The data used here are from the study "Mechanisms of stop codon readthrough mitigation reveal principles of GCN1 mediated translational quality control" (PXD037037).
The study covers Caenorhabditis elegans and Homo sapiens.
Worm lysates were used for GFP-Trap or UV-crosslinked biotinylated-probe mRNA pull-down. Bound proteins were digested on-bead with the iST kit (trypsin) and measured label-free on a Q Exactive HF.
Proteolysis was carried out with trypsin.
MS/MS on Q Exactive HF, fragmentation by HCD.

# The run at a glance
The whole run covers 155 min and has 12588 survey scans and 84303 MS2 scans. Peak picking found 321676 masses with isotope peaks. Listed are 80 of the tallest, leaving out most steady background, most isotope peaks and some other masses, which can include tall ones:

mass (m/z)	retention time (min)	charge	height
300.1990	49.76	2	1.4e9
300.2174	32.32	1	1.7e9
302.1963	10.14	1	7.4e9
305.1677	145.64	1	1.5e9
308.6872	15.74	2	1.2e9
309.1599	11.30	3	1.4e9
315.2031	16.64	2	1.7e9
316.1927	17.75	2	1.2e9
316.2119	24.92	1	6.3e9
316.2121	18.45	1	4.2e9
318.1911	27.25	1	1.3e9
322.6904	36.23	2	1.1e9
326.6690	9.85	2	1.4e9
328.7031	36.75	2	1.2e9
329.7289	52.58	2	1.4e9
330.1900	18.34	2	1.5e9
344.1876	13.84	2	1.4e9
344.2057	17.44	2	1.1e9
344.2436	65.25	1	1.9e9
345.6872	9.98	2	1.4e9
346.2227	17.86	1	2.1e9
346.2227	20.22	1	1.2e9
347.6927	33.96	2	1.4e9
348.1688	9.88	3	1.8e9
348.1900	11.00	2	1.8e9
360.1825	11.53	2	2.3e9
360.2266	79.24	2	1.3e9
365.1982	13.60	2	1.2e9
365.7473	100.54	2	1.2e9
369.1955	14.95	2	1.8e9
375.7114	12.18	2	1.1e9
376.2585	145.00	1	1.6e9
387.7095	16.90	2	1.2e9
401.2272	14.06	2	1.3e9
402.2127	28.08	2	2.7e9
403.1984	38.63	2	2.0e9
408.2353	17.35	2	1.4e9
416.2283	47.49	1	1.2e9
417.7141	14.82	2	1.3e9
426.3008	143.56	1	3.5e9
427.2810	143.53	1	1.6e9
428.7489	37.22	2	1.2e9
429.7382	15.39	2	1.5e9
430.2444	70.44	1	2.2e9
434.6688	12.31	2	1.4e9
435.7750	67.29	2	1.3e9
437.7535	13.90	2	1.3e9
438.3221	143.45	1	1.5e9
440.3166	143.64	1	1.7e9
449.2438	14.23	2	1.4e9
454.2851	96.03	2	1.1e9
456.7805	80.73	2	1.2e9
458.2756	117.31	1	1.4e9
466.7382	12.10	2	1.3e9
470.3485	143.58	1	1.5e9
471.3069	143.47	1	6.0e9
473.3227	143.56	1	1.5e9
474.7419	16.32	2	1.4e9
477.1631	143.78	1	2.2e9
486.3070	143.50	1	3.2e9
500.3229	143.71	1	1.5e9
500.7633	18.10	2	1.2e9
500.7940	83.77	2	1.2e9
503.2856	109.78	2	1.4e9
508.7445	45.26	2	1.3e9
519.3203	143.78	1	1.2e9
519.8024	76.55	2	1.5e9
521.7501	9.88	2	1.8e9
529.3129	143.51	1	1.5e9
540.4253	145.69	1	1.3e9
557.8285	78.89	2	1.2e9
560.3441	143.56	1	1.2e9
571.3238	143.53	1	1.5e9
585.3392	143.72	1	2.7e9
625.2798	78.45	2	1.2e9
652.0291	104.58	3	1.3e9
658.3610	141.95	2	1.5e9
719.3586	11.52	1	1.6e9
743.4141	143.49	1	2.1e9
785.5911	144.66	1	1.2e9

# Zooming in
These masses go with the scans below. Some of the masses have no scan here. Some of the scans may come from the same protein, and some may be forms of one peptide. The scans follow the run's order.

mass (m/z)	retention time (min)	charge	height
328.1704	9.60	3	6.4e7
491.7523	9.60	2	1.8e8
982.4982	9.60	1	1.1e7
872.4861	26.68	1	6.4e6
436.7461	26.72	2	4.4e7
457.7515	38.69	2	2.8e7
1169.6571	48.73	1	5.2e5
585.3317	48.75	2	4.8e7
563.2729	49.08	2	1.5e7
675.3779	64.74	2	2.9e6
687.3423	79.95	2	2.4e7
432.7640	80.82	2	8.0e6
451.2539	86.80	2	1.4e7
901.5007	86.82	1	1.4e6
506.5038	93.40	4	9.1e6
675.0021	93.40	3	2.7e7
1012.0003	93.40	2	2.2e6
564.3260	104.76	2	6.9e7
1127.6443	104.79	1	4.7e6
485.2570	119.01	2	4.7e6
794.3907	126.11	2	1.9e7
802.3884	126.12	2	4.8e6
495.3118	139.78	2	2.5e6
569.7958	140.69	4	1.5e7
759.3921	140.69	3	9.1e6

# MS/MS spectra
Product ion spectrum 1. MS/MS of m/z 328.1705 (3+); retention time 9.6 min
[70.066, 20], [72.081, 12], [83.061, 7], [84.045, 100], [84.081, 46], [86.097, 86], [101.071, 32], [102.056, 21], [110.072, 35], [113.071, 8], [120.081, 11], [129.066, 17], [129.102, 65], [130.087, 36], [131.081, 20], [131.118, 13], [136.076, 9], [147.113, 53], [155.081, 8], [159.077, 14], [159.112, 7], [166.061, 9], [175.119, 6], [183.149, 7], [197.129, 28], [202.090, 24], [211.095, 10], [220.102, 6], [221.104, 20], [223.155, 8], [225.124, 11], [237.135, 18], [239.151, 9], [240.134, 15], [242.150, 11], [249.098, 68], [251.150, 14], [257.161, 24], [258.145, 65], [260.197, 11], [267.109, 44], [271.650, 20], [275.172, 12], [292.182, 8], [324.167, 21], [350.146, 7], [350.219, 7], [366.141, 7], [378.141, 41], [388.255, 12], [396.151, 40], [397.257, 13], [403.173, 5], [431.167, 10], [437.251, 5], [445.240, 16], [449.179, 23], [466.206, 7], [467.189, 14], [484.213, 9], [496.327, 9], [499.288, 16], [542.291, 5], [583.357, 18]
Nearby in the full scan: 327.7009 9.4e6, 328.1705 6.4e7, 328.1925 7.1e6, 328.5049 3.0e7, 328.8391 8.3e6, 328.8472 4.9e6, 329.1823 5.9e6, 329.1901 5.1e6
Proposed sequence: EHEAQLQK
Confidence in the match: confident
Competing matches: n/a
Fragment assignments:
m/z 84.045: immonium E-H2O
m/z 84.081: immonium K-NH3
m/z 86.097: immonium L/I
m/z 101.071: immonium Q
m/z 102.056: a1
m/z 110.072: immonium H
m/z 129.102: y1-H2O
m/z 130.087: y1-NH3
m/z 147.113: y1
m/z 242.150: internal QL
m/z 249.098: b2-H2O
m/z 257.161: y2-H2O
m/z 258.145: y2-NH3
m/z 267.109: b2
m/z 275.172: y2
m/z 378.141: b3-H2O
m/z 388.255: y3
m/z 396.151: b3
m/z 449.179: b4-H2O
m/z 466.206: internal HEAQ
m/z 467.189: b4
m/z 499.288: y4-NH3

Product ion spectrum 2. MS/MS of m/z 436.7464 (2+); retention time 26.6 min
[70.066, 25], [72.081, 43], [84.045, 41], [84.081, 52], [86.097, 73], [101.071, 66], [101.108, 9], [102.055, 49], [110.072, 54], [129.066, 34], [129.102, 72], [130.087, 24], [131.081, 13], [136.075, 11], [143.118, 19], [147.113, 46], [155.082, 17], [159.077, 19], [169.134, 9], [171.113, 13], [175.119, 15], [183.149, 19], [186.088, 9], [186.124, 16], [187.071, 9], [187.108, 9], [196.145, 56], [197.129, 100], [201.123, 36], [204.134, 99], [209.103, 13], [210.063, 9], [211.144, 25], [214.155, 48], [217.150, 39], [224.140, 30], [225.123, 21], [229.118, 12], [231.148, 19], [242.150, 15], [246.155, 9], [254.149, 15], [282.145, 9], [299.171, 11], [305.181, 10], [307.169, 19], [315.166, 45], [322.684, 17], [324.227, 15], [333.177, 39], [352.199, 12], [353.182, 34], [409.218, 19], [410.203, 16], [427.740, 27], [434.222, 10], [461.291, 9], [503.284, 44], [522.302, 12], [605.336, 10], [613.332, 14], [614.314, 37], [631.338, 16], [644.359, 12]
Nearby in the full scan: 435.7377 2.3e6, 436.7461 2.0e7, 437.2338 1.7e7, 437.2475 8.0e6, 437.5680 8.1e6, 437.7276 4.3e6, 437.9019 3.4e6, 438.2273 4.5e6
Proposed sequence: QIQGIEGK
Confidence in the match: confident
Competing matches: n/a
Fragment assignments:
m/z 84.045: immonium E-H2O
m/z 84.081: immonium K-NH3
m/z 86.097: immonium L/I
m/z 101.071: a1
m/z 101.108: immonium K
m/z 102.055: immonium E
m/z 129.102: y1-H2O
m/z 130.087: y1-NH3
m/z 143.118: internal GI-CO
m/z 147.113: y1
m/z 159.077: internal EG-CO
m/z 171.113: internal GI
m/z 186.088: internal QG
m/z 186.124: y2-H2O
m/z 187.071: internal EG
m/z 187.108: y2-NH3
m/z 204.134: y2
m/z 214.155: a2
m/z 224.140: b2-H2O
m/z 225.123: b2-NH3
m/z 242.150: b2
m/z 299.171: internal IQG
m/z 307.169: y6-H2O 2+
m/z 315.166: y3-H2O
m/z 333.177: y3
m/z 352.199: b3-H2O
m/z 353.182: b3-NH3
m/z 409.218: b4-H2O
m/z 410.203: b4-NH3
m/z 427.740: p-H2O 2+
m/z 503.284: y5
m/z 522.302: b5-H2O
m/z 613.332: y6-H2O
m/z 614.314: y6-NH3
m/z 631.338: y6

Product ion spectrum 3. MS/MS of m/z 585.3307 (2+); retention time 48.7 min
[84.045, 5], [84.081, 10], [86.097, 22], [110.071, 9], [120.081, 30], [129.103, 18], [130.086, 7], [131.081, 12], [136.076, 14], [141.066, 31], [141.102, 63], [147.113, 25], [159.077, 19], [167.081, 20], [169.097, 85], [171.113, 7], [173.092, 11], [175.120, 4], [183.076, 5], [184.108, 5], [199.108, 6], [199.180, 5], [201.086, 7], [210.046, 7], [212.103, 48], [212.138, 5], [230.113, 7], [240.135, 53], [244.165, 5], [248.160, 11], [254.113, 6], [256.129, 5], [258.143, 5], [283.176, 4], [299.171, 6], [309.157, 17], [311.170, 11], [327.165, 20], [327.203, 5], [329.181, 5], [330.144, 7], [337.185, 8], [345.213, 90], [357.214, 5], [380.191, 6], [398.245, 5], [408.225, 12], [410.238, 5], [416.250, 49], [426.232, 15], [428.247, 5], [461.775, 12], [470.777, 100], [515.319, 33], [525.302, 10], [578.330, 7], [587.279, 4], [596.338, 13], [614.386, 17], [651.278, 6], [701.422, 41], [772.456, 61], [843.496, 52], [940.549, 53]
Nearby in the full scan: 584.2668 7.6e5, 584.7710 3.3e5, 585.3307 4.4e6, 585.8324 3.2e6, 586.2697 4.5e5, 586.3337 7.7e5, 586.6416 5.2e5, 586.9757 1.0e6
Proposed sequence: ASAPAASVVAPTK
Confidence in the match: confident
Competing matches: n/a
Fragment assignments:
m/z 84.081: immonium K-NH3
m/z 129.103: y1-H2O
m/z 130.086: y1-NH3
m/z 131.081: a2
m/z 141.066: b2-H2O
m/z 141.102: internal AP-CO
m/z 147.113: y1
m/z 159.077: b2
m/z 169.097: internal AP
m/z 171.113: internal VA
m/z 199.108: internal PT
m/z 212.103: b3-H2O
m/z 230.113: b3
m/z 240.135: internal APA
m/z 248.160: y2
m/z 256.129: internal SAP
m/z 258.143: internal ASV
m/z 299.171: a4
m/z 309.157: b4-H2O
m/z 311.170: internal APAA
m/z 327.165: b4
m/z 327.203: y3-H2O
m/z 329.181: internal AASV
m/z 345.213: y3
m/z 357.214: internal ASVV
m/z 380.191: b5-H2O
m/z 398.245: y4-H2O
m/z 416.250: y4
m/z 426.232: internal PAASV
m/z 461.775: y10-H2O 2+
m/z 470.777: y10 2+
m/z 515.319: y5
m/z 525.302: internal PAASVV
m/z 614.386: y6
m/z 701.422: y7
m/z 772.456: y8
m/z 843.496: y9
m/z 940.549: y10

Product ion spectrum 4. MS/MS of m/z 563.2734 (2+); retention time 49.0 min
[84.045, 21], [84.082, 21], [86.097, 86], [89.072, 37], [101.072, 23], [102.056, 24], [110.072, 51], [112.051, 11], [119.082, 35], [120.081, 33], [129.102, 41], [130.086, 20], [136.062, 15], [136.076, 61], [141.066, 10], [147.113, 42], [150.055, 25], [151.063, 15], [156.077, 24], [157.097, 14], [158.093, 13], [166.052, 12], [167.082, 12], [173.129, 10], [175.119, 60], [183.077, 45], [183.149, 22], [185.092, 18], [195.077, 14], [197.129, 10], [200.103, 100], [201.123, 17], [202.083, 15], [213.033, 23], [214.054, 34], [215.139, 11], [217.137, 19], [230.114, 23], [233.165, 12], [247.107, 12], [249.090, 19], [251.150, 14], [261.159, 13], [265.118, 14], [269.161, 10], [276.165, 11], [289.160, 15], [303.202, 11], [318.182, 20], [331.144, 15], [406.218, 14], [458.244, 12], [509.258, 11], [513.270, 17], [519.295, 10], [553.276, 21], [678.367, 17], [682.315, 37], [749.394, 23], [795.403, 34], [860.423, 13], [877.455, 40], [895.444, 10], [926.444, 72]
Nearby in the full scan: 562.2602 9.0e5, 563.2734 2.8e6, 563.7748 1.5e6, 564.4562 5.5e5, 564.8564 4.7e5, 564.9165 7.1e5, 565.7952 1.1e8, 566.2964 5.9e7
Proposed sequence: AQMIENYTR
Confidence in the match: confident
Competing matches: n/a
Fragment assignments:
m/z 84.045: immonium E-H2O
m/z 86.097: immonium L/I
m/z 101.072: immonium Q
m/z 102.056: immonium E
m/z 136.076: immonium Y
m/z 158.093: y1-NH3
m/z 175.119: y1
m/z 183.077: b2-NH3
m/z 200.103: b2
m/z 276.165: y2
m/z 331.144: b3
m/z 553.276: y4
m/z 682.315: y5
m/z 795.403: y6
m/z 926.444: y7

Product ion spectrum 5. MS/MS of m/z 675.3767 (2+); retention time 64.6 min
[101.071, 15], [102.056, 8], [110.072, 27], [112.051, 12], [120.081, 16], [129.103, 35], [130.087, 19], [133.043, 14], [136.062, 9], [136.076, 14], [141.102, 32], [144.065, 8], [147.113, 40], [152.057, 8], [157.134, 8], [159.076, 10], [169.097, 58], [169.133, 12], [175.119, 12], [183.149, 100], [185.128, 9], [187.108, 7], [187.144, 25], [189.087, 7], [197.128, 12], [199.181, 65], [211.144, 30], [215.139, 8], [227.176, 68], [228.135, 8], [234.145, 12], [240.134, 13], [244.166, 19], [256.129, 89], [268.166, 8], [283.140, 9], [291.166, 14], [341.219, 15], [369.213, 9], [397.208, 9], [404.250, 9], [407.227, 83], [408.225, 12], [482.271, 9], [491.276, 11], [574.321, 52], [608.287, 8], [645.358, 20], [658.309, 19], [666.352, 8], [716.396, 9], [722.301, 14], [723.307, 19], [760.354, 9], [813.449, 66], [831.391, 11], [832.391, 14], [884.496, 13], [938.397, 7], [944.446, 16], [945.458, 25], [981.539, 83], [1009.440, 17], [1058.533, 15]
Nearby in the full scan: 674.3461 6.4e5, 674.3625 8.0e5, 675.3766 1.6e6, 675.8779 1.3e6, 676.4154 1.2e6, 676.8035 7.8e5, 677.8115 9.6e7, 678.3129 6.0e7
Proposed sequence: SAPIPAPAAPTTQK
Confidence in the match: confident
Competing matches: n/a
Fragment assignments:
m/z 101.071: immonium Q
m/z 129.103: y1-H2O
m/z 130.087: y1-NH3
m/z 147.113: y1
m/z 159.076: b2
m/z 228.135: a3
m/z 240.134: internal APA
m/z 256.129: b3
m/z 341.219: a4
m/z 369.213: b4
m/z 407.227: y8 2+
m/z 408.225: internal PAPAA
m/z 482.271: y10-H2O 2+
m/z 491.276: y10 2+
m/z 574.321: y5
m/z 645.358: y6
m/z 716.396: y7
m/z 813.449: y8
m/z 981.539: y10

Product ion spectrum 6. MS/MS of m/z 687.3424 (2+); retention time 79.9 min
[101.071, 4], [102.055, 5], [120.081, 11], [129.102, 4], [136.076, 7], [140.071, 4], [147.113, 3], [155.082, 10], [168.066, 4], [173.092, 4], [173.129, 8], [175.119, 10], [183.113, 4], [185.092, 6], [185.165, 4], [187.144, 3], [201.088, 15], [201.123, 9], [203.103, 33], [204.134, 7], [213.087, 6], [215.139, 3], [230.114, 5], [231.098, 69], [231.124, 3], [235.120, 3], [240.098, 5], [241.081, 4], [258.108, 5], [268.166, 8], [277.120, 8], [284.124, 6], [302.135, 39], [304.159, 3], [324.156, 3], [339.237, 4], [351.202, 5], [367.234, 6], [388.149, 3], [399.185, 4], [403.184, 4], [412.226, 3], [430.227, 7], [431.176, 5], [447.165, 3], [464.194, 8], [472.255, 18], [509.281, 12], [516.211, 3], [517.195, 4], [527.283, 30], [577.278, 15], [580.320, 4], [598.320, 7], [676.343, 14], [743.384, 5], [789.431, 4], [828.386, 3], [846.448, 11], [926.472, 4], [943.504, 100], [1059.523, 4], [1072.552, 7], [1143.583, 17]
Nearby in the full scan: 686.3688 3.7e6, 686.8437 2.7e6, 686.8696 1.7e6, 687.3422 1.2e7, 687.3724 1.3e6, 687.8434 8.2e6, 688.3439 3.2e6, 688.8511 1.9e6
Proposed sequence: TEAEPGLVIC(+57.02)ER
Confidence in the match: confident
Competing matches: n/a
Fragment assignments:
m/z 102.055: immonium E
m/z 155.082: internal PG
m/z 173.092: internal EA-CO
m/z 175.119: y1
m/z 201.088: internal EA
m/z 203.103: a2
m/z 213.087: b2-H2O
m/z 231.098: b2
m/z 268.166: internal PGL
m/z 284.124: b3-H2O
m/z 302.135: b3
m/z 304.159: y2
m/z 367.234: internal PGLV
m/z 403.184: a4
m/z 431.176: b4
m/z 447.165: y3-NH3
m/z 464.194: y3
m/z 472.255: y8 2+
m/z 577.278: y4
m/z 676.343: y5
m/z 789.431: y6
m/z 846.448: y7
m/z 926.472: y8-NH3
m/z 943.504: y8
m/z 1072.552: y9
m/z 1143.583: y10

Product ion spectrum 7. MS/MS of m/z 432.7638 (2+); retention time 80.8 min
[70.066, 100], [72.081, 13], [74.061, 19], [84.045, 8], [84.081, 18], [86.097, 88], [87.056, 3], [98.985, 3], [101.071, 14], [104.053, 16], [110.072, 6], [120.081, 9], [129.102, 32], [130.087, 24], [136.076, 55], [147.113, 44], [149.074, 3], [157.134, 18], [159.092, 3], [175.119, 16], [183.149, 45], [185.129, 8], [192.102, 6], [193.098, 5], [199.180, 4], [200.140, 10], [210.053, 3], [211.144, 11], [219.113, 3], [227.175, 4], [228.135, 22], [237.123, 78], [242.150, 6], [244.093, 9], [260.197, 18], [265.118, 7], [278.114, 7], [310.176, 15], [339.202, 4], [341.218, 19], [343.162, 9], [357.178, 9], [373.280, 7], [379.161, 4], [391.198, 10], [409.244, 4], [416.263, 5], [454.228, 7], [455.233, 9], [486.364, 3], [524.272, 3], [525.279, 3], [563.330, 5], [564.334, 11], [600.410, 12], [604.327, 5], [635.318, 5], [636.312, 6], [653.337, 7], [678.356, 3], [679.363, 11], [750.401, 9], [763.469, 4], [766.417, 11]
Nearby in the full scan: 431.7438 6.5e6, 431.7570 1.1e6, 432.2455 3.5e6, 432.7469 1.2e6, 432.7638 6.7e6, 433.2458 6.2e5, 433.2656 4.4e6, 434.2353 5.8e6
Proposed sequence: TYNLILK
Confidence in the match: fairly confident
Competing matches: TYNLIIK (doubtful)
Fragment assignments for the first candidate:
m/z 74.061: a1
m/z 84.081: immonium K-NH3
m/z 86.097: immonium L/I
m/z 87.056: immonium N
m/z 129.102: y1-H2O
m/z 130.087: y1-NH3
m/z 136.076: immonium Y
m/z 147.113: y1
m/z 237.123: a2
m/z 260.197: y2
m/z 265.118: b2
m/z 341.218: internal NLI
m/z 373.280: y3
m/z 379.161: b3
m/z 391.198: internal YNL
m/z 486.364: y4
m/z 600.410: y5
m/z 763.469: y6

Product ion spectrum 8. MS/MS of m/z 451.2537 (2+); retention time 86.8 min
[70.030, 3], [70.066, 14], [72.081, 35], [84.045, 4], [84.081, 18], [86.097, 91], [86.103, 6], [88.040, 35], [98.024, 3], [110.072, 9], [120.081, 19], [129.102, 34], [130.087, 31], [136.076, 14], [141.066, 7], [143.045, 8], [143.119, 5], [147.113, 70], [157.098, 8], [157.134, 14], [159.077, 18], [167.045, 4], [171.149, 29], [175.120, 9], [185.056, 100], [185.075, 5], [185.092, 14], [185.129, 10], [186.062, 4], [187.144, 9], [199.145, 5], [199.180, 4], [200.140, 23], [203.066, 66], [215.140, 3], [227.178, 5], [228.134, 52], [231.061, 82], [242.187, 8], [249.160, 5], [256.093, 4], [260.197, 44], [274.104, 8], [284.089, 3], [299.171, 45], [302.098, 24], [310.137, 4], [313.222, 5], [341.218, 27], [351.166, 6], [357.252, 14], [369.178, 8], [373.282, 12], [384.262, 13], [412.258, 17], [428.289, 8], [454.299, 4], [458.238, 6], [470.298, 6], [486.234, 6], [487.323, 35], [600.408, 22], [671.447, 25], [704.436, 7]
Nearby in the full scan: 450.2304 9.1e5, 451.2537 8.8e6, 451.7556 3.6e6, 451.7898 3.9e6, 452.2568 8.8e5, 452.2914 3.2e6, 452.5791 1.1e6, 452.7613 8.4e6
Proposed sequence: DDAINILK
Confidence in the match: confident
Competing matches: n/a
Fragment assignments:
m/z 84.081: immonium K-NH3
m/z 86.097: immonium L/I
m/z 88.040: a1
m/z 129.102: y1-H2O
m/z 130.087: y1-NH3
m/z 147.113: y1
m/z 157.134: internal AI-CO
m/z 185.129: internal AI
m/z 199.180: internal IL-CO
m/z 200.140: internal IN-CO
m/z 203.066: a2
m/z 227.178: internal IL
m/z 228.134: internal IN
m/z 231.061: b2
m/z 242.187: y2-H2O
m/z 260.197: y2
m/z 274.104: a3
m/z 284.089: b3-H2O
m/z 299.171: internal AIN
m/z 302.098: b3
m/z 341.218: internal INI
m/z 373.282: y3
m/z 412.258: internal AINI
m/z 470.298: y4-NH3
m/z 487.323: y4
m/z 600.408: y5
m/z 671.447: y6

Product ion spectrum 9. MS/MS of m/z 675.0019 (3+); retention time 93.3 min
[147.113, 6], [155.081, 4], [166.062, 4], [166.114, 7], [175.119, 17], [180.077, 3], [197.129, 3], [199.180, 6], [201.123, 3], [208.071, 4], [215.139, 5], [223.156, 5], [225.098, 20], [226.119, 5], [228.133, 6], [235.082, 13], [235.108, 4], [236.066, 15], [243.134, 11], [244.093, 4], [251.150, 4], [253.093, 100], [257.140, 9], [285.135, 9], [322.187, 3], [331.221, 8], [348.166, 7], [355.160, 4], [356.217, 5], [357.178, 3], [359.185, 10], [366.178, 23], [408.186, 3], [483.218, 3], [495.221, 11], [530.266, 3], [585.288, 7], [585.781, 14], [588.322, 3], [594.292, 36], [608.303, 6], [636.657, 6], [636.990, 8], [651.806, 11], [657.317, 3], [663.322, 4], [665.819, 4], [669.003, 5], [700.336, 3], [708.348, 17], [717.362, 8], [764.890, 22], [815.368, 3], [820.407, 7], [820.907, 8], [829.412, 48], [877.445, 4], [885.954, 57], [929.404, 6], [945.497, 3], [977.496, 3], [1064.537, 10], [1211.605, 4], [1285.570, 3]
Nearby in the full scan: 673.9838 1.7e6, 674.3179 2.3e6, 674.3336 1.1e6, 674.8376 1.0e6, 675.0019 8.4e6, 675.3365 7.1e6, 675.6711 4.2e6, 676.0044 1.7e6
Proposed sequence: DHLELIDQLNDEQERR
Confidence in the match: confident
Competing matches: n/a
Fragment assignments:
m/z 166.114: y2 2+
m/z 175.119: y1
m/z 215.139: internal LE-CO
m/z 223.156: internal HL-CO
m/z 225.098: a2
m/z 228.133: internal LN
m/z 235.082: b2-H2O
m/z 243.134: internal LE
m/z 244.093: internal DQ
m/z 251.150: internal HL
m/z 253.093: b2
m/z 331.221: y2
m/z 348.166: b3-H2O
m/z 356.217: internal LEL
m/z 357.178: internal IDQ
m/z 359.185: y5 2+
m/z 366.178: b3
m/z 408.186: y6-NH3 2+
m/z 495.221: b4
m/z 530.266: y8 2+
m/z 585.288: y9-H2O 2+
m/z 585.781: y9-NH3 2+
m/z 588.322: y4
m/z 594.292: y9 2+
m/z 608.303: b5
m/z 636.657: y15 3+
m/z 636.990: y15 3+ isotope
m/z 651.806: y10 2+
m/z 669.003: p-H2O 3+
m/z 700.336: y5-NH3
m/z 708.348: y11 2+
m/z 717.362: y5
m/z 764.890: y12 2+
m/z 815.368: y6-NH3
m/z 820.407: y13-H2O 2+
m/z 820.907: y13-H2O 2+ isotope
m/z 829.412: y13 2+
m/z 877.445: y14-NH3 2+
m/z 885.954: y14 2+
m/z 929.404: y7-NH3
m/z 1285.570: y10-NH3

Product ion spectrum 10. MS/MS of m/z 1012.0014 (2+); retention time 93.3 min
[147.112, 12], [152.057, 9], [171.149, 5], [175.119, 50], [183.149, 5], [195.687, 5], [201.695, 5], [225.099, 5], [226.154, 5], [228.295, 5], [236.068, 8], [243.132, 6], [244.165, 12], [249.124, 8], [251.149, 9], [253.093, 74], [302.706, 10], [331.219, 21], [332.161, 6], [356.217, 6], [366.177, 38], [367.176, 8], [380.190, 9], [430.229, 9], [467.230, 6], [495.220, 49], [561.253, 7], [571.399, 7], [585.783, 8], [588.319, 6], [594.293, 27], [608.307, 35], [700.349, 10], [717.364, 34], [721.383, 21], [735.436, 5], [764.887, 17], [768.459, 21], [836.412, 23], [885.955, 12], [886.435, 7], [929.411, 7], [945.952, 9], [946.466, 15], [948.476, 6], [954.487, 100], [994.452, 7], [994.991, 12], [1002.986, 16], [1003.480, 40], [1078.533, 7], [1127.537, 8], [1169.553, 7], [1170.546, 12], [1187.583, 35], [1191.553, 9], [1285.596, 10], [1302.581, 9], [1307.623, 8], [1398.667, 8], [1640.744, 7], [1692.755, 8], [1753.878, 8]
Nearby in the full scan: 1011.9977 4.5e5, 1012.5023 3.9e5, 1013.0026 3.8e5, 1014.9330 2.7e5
The same neutral mass as scan 9, at another charge and at about the same time. The peaks in common include scan 9's b5, y1, y2, y4, y5, y9 2+, y12 2+ and y14 2+.
Proposed sequence: DHLELIDQLNDEQERR
Confidence in the match: confident
Competing matches: n/a
Fragment assignments:
m/z 175.119: y1
m/z 225.099: a2
m/z 243.132: internal LE
m/z 251.149: internal HL
m/z 253.093: b2
m/z 331.219: y2
m/z 356.217: internal LEL
m/z 366.177: b3
m/z 380.190: internal HLE
m/z 495.220: b4
m/z 585.783: y9-NH3 2+
m/z 588.319: y4
m/z 594.293: y9 2+
m/z 608.307: b5
m/z 700.349: y5-NH3
m/z 717.364: y5
m/z 721.383: b6
m/z 764.887: y12 2+
m/z 836.412: b7
m/z 885.955: y14 2+
m/z 929.411: y7-NH3
m/z 945.952: y15-NH3 2+
m/z 946.466: b8-H2O
m/z 954.487: y15 2+
m/z 1002.986: p-H2O 2+
m/z 1003.480: p-NH3 2+
m/z 1169.553: y9-H2O
m/z 1170.546: y9-NH3
m/z 1187.583: y9
m/z 1285.596: y10-NH3
m/z 1302.581: y10
m/z 1398.667: y11-NH3
m/z 1692.755: b14
m/z 1753.878: y14-NH3

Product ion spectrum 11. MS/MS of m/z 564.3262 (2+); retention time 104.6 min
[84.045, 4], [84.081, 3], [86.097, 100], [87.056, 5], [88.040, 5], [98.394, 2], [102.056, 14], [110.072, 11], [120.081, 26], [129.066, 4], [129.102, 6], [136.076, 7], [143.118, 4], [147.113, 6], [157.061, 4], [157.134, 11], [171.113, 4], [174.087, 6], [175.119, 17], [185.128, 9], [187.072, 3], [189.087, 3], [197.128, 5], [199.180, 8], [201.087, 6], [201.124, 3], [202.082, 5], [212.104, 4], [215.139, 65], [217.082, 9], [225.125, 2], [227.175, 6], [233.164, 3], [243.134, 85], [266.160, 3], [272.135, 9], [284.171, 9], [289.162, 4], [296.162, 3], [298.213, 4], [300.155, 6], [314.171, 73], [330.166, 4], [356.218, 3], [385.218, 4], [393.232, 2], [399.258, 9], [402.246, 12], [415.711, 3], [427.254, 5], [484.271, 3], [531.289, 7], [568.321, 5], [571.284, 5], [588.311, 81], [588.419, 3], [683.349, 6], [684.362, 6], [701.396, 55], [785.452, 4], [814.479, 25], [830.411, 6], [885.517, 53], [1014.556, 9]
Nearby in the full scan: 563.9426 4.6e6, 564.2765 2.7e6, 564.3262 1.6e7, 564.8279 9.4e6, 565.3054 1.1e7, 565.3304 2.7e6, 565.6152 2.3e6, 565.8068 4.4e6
Proposed sequence: LEALIGELNR
Confidence in the match: confident
Competing matches: n/a
Fragment assignments:
m/z 84.045: immonium E-H2O
m/z 86.097: immonium L/I
m/z 87.056: immonium N
m/z 102.056: immonium E
m/z 143.118: internal IG-CO
m/z 157.134: internal AL-CO
m/z 171.113: internal IG
m/z 175.119: y1
m/z 185.128: internal AL
m/z 187.072: internal GE
m/z 199.180: internal LI-CO
m/z 201.087: internal EA
m/z 215.139: a2
m/z 225.125: b2-H2O
m/z 227.175: internal LI
m/z 243.134: b2
m/z 272.135: y2-NH3
m/z 289.162: y2
m/z 296.162: b3-H2O
m/z 298.213: internal ALI
m/z 300.155: internal IGE
m/z 314.171: b3
m/z 385.218: y3-NH3
m/z 399.258: a4
m/z 402.246: y3
m/z 427.254: b4
m/z 531.289: y4
m/z 571.284: y5-NH3
m/z 588.311: y5
m/z 684.362: y6-NH3
m/z 701.396: y6
m/z 814.479: y7
m/z 885.517: y8
m/z 1014.556: y9

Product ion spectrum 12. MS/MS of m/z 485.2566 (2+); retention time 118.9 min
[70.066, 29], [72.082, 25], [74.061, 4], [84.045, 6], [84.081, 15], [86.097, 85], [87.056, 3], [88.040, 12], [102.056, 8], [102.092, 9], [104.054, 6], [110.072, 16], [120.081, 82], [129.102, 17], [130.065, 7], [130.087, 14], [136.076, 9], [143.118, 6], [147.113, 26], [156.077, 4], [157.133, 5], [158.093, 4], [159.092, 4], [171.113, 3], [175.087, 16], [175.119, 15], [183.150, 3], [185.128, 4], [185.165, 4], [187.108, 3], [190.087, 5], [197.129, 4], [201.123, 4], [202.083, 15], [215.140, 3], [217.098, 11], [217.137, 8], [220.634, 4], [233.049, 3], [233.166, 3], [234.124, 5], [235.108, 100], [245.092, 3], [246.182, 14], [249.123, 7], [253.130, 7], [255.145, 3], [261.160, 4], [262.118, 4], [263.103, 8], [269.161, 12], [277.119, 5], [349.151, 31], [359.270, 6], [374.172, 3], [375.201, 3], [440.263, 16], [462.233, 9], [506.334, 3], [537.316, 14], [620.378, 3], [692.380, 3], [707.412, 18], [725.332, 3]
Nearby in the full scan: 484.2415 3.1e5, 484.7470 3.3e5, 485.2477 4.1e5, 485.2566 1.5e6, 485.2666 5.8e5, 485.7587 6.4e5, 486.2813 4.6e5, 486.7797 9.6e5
Proposed sequence: DFSNFLVK
Confidence in the match: fairly confident
Competing matches: n/a
Fragment assignments:
m/z 72.082: immonium V
m/z 84.081: immonium K-NH3
m/z 86.097: immonium L/I
m/z 87.056: immonium N
m/z 88.040: a1
m/z 120.081: immonium F
m/z 129.102: y1-H2O
m/z 130.087: y1-NH3
m/z 147.113: y1
m/z 202.083: internal SN
m/z 233.166: internal FL-CO
m/z 234.124: internal NF-CO
m/z 235.108: a2
m/z 245.092: b2-H2O
m/z 246.182: y2
m/z 261.160: internal FL
m/z 262.118: internal NF
m/z 263.103: b2
m/z 349.151: internal FSN
m/z 359.270: y3
m/z 375.201: internal NFL
m/z 462.233: internal SNFL
m/z 506.334: y4
m/z 620.378: y5
m/z 707.412: y6

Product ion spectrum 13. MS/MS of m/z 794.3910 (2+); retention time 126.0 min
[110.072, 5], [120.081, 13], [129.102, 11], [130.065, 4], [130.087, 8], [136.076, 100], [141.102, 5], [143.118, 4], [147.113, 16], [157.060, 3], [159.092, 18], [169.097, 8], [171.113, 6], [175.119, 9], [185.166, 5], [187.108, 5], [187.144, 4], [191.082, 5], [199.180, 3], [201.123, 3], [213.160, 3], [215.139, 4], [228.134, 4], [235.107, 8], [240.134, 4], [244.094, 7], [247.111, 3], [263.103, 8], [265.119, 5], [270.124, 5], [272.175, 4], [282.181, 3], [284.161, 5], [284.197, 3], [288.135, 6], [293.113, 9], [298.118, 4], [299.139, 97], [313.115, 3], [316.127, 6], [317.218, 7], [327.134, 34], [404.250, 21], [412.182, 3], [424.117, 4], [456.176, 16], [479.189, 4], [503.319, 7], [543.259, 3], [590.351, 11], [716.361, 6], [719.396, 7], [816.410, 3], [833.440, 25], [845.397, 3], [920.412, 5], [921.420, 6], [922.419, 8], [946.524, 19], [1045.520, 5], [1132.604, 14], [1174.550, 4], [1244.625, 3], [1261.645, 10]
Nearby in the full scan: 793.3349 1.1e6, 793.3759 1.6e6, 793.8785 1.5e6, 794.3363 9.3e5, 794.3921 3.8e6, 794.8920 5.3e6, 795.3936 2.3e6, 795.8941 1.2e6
Proposed sequence: YYEWLNESVSGIK
Confidence in the match: confident
Competing matches: n/a
Fragment assignments:
m/z 129.102: y1-H2O
m/z 130.087: y1-NH3
m/z 136.076: immonium Y
m/z 143.118: internal GI-CO
m/z 147.113: y1
m/z 159.092: immonium W
m/z 169.097: internal SV-H2O
m/z 171.113: internal GI
m/z 187.108: internal SV
m/z 228.134: internal LN
m/z 244.094: internal NE
m/z 265.119: internal YE-CO
m/z 288.135: internal EW-CO
m/z 293.113: internal YE
m/z 298.118: internal EW-H2O
m/z 299.139: a2
m/z 316.127: internal EW
m/z 317.218: y3
m/z 327.134: b2
m/z 404.250: y4
m/z 456.176: b3
m/z 503.319: y5
m/z 543.259: internal EWLN
m/z 590.351: y6
m/z 719.396: y7
m/z 816.410: y8-NH3
m/z 833.440: y8
m/z 946.524: y9
m/z 1132.604: y10
m/z 1244.625: y11-NH3
m/z 1261.645: y11

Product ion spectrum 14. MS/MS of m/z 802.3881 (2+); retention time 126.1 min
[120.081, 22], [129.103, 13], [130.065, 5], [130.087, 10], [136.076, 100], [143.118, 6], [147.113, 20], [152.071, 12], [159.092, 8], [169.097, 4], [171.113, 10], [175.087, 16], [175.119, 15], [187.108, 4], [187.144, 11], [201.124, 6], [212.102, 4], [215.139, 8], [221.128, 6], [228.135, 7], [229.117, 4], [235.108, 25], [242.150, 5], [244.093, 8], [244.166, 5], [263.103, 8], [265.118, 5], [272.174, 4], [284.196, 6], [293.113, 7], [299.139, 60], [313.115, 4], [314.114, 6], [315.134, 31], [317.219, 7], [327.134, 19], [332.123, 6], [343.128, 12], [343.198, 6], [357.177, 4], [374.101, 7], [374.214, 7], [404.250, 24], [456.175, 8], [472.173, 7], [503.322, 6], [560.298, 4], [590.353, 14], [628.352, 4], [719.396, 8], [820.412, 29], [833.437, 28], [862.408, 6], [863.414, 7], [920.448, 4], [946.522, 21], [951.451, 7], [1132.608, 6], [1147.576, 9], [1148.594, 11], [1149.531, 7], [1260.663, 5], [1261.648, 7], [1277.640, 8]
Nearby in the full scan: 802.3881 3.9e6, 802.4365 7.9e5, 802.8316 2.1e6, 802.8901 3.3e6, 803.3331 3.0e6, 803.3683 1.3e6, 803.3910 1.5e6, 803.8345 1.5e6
Relative to scan 13, the neutral mass is about 15.99 Da heavier. Recurring here: scan 13's y1, y3, y4, y5, y6, y7, y8 and y9. Moved by the same mass: that scan's y10 to 1148.594, y11 to 1277.640.
Proposed sequence: YYEW(+15.99)LNESVSGIK
Confidence in the match: leaning
Competing matches: n/a
Fragment assignments:
m/z 129.103: y1-H2O
m/z 130.087: y1-NH3
m/z 136.076: immonium Y
m/z 143.118: internal GI-CO
m/z 147.113: y1
m/z 159.092: immonium W
m/z 169.097: internal SV-H2O
m/z 171.113: internal GI
m/z 187.108: internal SV
m/z 228.135: internal LN
m/z 244.093: internal NE
m/z 265.118: internal YE-CO
m/z 293.113: internal YE
m/z 299.139: a2
m/z 314.114: internal EW(+15.99)-H2O
m/z 317.219: y3
m/z 327.134: b2
m/z 332.123: internal EW(+15.99)
m/z 357.177: internal LNE
m/z 404.250: y4
m/z 456.175: b3
m/z 503.322: y5
m/z 590.353: y6
m/z 719.396: y7
m/z 833.437: y8
m/z 946.522: y9
m/z 1148.594: y10
m/z 1277.640: y11

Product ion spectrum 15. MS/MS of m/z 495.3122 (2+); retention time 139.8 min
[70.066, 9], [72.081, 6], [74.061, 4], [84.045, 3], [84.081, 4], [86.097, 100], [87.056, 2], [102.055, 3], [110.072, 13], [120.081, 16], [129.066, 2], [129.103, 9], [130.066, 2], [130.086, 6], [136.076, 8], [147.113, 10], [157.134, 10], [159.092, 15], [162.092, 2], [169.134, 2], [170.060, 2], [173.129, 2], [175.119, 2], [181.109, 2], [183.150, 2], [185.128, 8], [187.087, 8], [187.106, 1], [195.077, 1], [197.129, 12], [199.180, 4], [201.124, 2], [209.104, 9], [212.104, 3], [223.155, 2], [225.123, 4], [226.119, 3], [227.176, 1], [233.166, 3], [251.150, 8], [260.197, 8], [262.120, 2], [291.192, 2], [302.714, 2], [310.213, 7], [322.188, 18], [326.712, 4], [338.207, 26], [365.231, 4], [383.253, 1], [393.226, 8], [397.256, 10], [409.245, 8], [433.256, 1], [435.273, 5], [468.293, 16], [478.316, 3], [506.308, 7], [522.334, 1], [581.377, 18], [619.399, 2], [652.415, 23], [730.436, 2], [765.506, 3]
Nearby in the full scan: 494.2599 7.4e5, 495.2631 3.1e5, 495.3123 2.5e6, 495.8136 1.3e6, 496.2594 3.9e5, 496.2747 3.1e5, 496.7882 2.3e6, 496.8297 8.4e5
Proposed sequence: (-17.03)-QLLALAHLK
Confidence in the match: confident
Competing matches: n/a
Fragment assignments:
m/z 84.045: a1
m/z 84.081: immonium K-NH3
m/z 86.097: immonium L/I
m/z 110.072: immonium H
m/z 129.103: y1-H2O
m/z 130.086: y1-NH3
m/z 147.113: y1
m/z 157.134: internal LA-CO
m/z 181.109: internal AH-CO
m/z 185.128: internal LA
m/z 197.129: a2
m/z 199.180: internal LL-CO
m/z 209.104: internal AH
m/z 223.155: internal HL-CO
m/z 225.123: b2
m/z 227.176: internal LL
m/z 251.150: internal HL
m/z 260.197: y2
m/z 291.192: y5 2+
m/z 310.213: a3
m/z 322.188: internal LAH
m/z 326.712: y6 2+
m/z 338.207: b3
m/z 383.253: y7 2+
m/z 393.226: internal ALAH
m/z 397.256: y3
m/z 409.245: b4
m/z 435.273: internal LAHL
m/z 468.293: y4
m/z 522.334: b5
m/z 581.377: y5
m/z 652.415: y6
m/z 765.506: y7

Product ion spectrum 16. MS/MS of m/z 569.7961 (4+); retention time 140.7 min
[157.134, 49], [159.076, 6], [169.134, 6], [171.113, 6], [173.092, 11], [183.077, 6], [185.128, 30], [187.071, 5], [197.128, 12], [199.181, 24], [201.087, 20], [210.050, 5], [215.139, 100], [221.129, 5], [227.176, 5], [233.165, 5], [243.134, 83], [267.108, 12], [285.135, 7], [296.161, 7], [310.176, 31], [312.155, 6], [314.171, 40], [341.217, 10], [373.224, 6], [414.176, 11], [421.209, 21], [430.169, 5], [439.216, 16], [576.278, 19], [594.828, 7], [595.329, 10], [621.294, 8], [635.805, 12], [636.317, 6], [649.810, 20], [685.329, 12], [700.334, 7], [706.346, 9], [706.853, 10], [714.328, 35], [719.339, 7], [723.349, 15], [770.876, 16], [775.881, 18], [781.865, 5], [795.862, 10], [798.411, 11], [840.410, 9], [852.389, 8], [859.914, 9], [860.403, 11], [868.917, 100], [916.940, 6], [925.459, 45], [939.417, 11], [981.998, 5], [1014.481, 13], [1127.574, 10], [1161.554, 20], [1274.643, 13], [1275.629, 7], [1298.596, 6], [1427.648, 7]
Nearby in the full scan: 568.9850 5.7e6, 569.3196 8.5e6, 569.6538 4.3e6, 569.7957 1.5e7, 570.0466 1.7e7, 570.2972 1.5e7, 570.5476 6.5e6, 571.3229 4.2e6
Proposed sequence: LEALIGELNRDISEFHEYK
Confidence in the match: confident
Competing matches: n/a
Fragment assignments:
m/z 157.134: internal AL-CO
m/z 159.076: internal GE-CO
m/z 171.113: internal IG
m/z 173.092: internal EA-CO
m/z 183.077: internal EA-H2O
m/z 185.128: internal AL
m/z 187.071: internal GE
m/z 199.181: internal LI-CO
m/z 201.087: internal EA
m/z 215.139: a2
m/z 227.176: internal LI
m/z 243.134: b2
m/z 267.108: internal HE
m/z 285.135: internal FH
m/z 296.161: b3-H2O
m/z 310.176: y2
m/z 314.171: b3
m/z 414.176: internal EFH
m/z 421.209: y3-H2O
m/z 430.169: internal HEY
m/z 439.216: y3
m/z 576.278: y4
m/z 719.339: y11 2+
m/z 723.349: y5
m/z 775.881: y12 2+
m/z 840.410: y13 2+
m/z 852.389: y6
m/z 859.914: y14-H2O 2+
m/z 860.403: y14-NH3 2+
m/z 868.917: y14 2+
m/z 916.940: y15-NH3 2+
m/z 925.459: y15 2+
m/z 939.417: y7
m/z 981.998: y16 2+

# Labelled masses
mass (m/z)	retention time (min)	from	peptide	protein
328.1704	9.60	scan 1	EHEAQLQK	tcc-1
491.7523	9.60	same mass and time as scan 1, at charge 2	EHEAQLQK	tcc-1
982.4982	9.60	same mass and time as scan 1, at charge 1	EHEAQLQK	tcc-1
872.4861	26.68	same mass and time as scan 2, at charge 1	QIQGIEGK	tcc-1
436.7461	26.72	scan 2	QIQGIEGK	tcc-1
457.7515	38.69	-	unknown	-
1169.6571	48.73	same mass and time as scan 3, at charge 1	ASAPAASVVAPTK	tcc-1
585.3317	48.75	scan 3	ASAPAASVVAPTK	tcc-1
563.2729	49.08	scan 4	AQMIENYTR	tcc-1
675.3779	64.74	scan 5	SAPIPAPAAPTTQK	tcc-1
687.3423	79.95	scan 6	TEAEPGLVIC(+57.02)ER	tcc-1
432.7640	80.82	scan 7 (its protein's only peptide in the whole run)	TYNLILK	PRKG2 (rests on one peptide)
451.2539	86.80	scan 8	DDAINILK	pinn-1
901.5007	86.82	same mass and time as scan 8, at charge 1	DDAINILK	pinn-1
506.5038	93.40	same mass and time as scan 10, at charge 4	DHLELIDQLNDEQERR	tcc-1
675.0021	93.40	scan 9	DHLELIDQLNDEQERR	tcc-1
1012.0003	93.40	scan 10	DHLELIDQLNDEQERR	tcc-1
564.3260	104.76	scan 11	LEALIGELNR	tcc-1
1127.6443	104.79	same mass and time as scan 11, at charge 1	LEALIGELNR	tcc-1
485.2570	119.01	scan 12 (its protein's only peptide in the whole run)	DFSNFLVK	Ubiquinol-cytochrome-c reductase complex assembly factor 2 (G4SP89) (rests on one peptide)
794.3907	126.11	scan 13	YYEWLNESVSGIK	tcc-1
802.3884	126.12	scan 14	YYEW(+15.99)LNESVSGIK (uncertain)	tcc-1, if the peptide is right
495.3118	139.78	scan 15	(-17.03)-QLLALAHLK	hex-2
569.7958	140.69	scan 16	LEALIGELNRDISEFHEYK	tcc-1
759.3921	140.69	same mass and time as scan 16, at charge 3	LEALIGELNRDISEFHEYK	tcc-1

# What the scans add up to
- Scans 1, 2, 3, 4, 5, 6, 9, 10, 11, 13 and 16: 10 peptides of Ribosome-binding protein 1 (tcc-1, Q9GRZ9). These scans cover residues 126-139, 249-256, 301-308, 400-427, 546-557, 581-593, 600-612 and 648-663 of its 676 residues. Scan 14 may belong here too.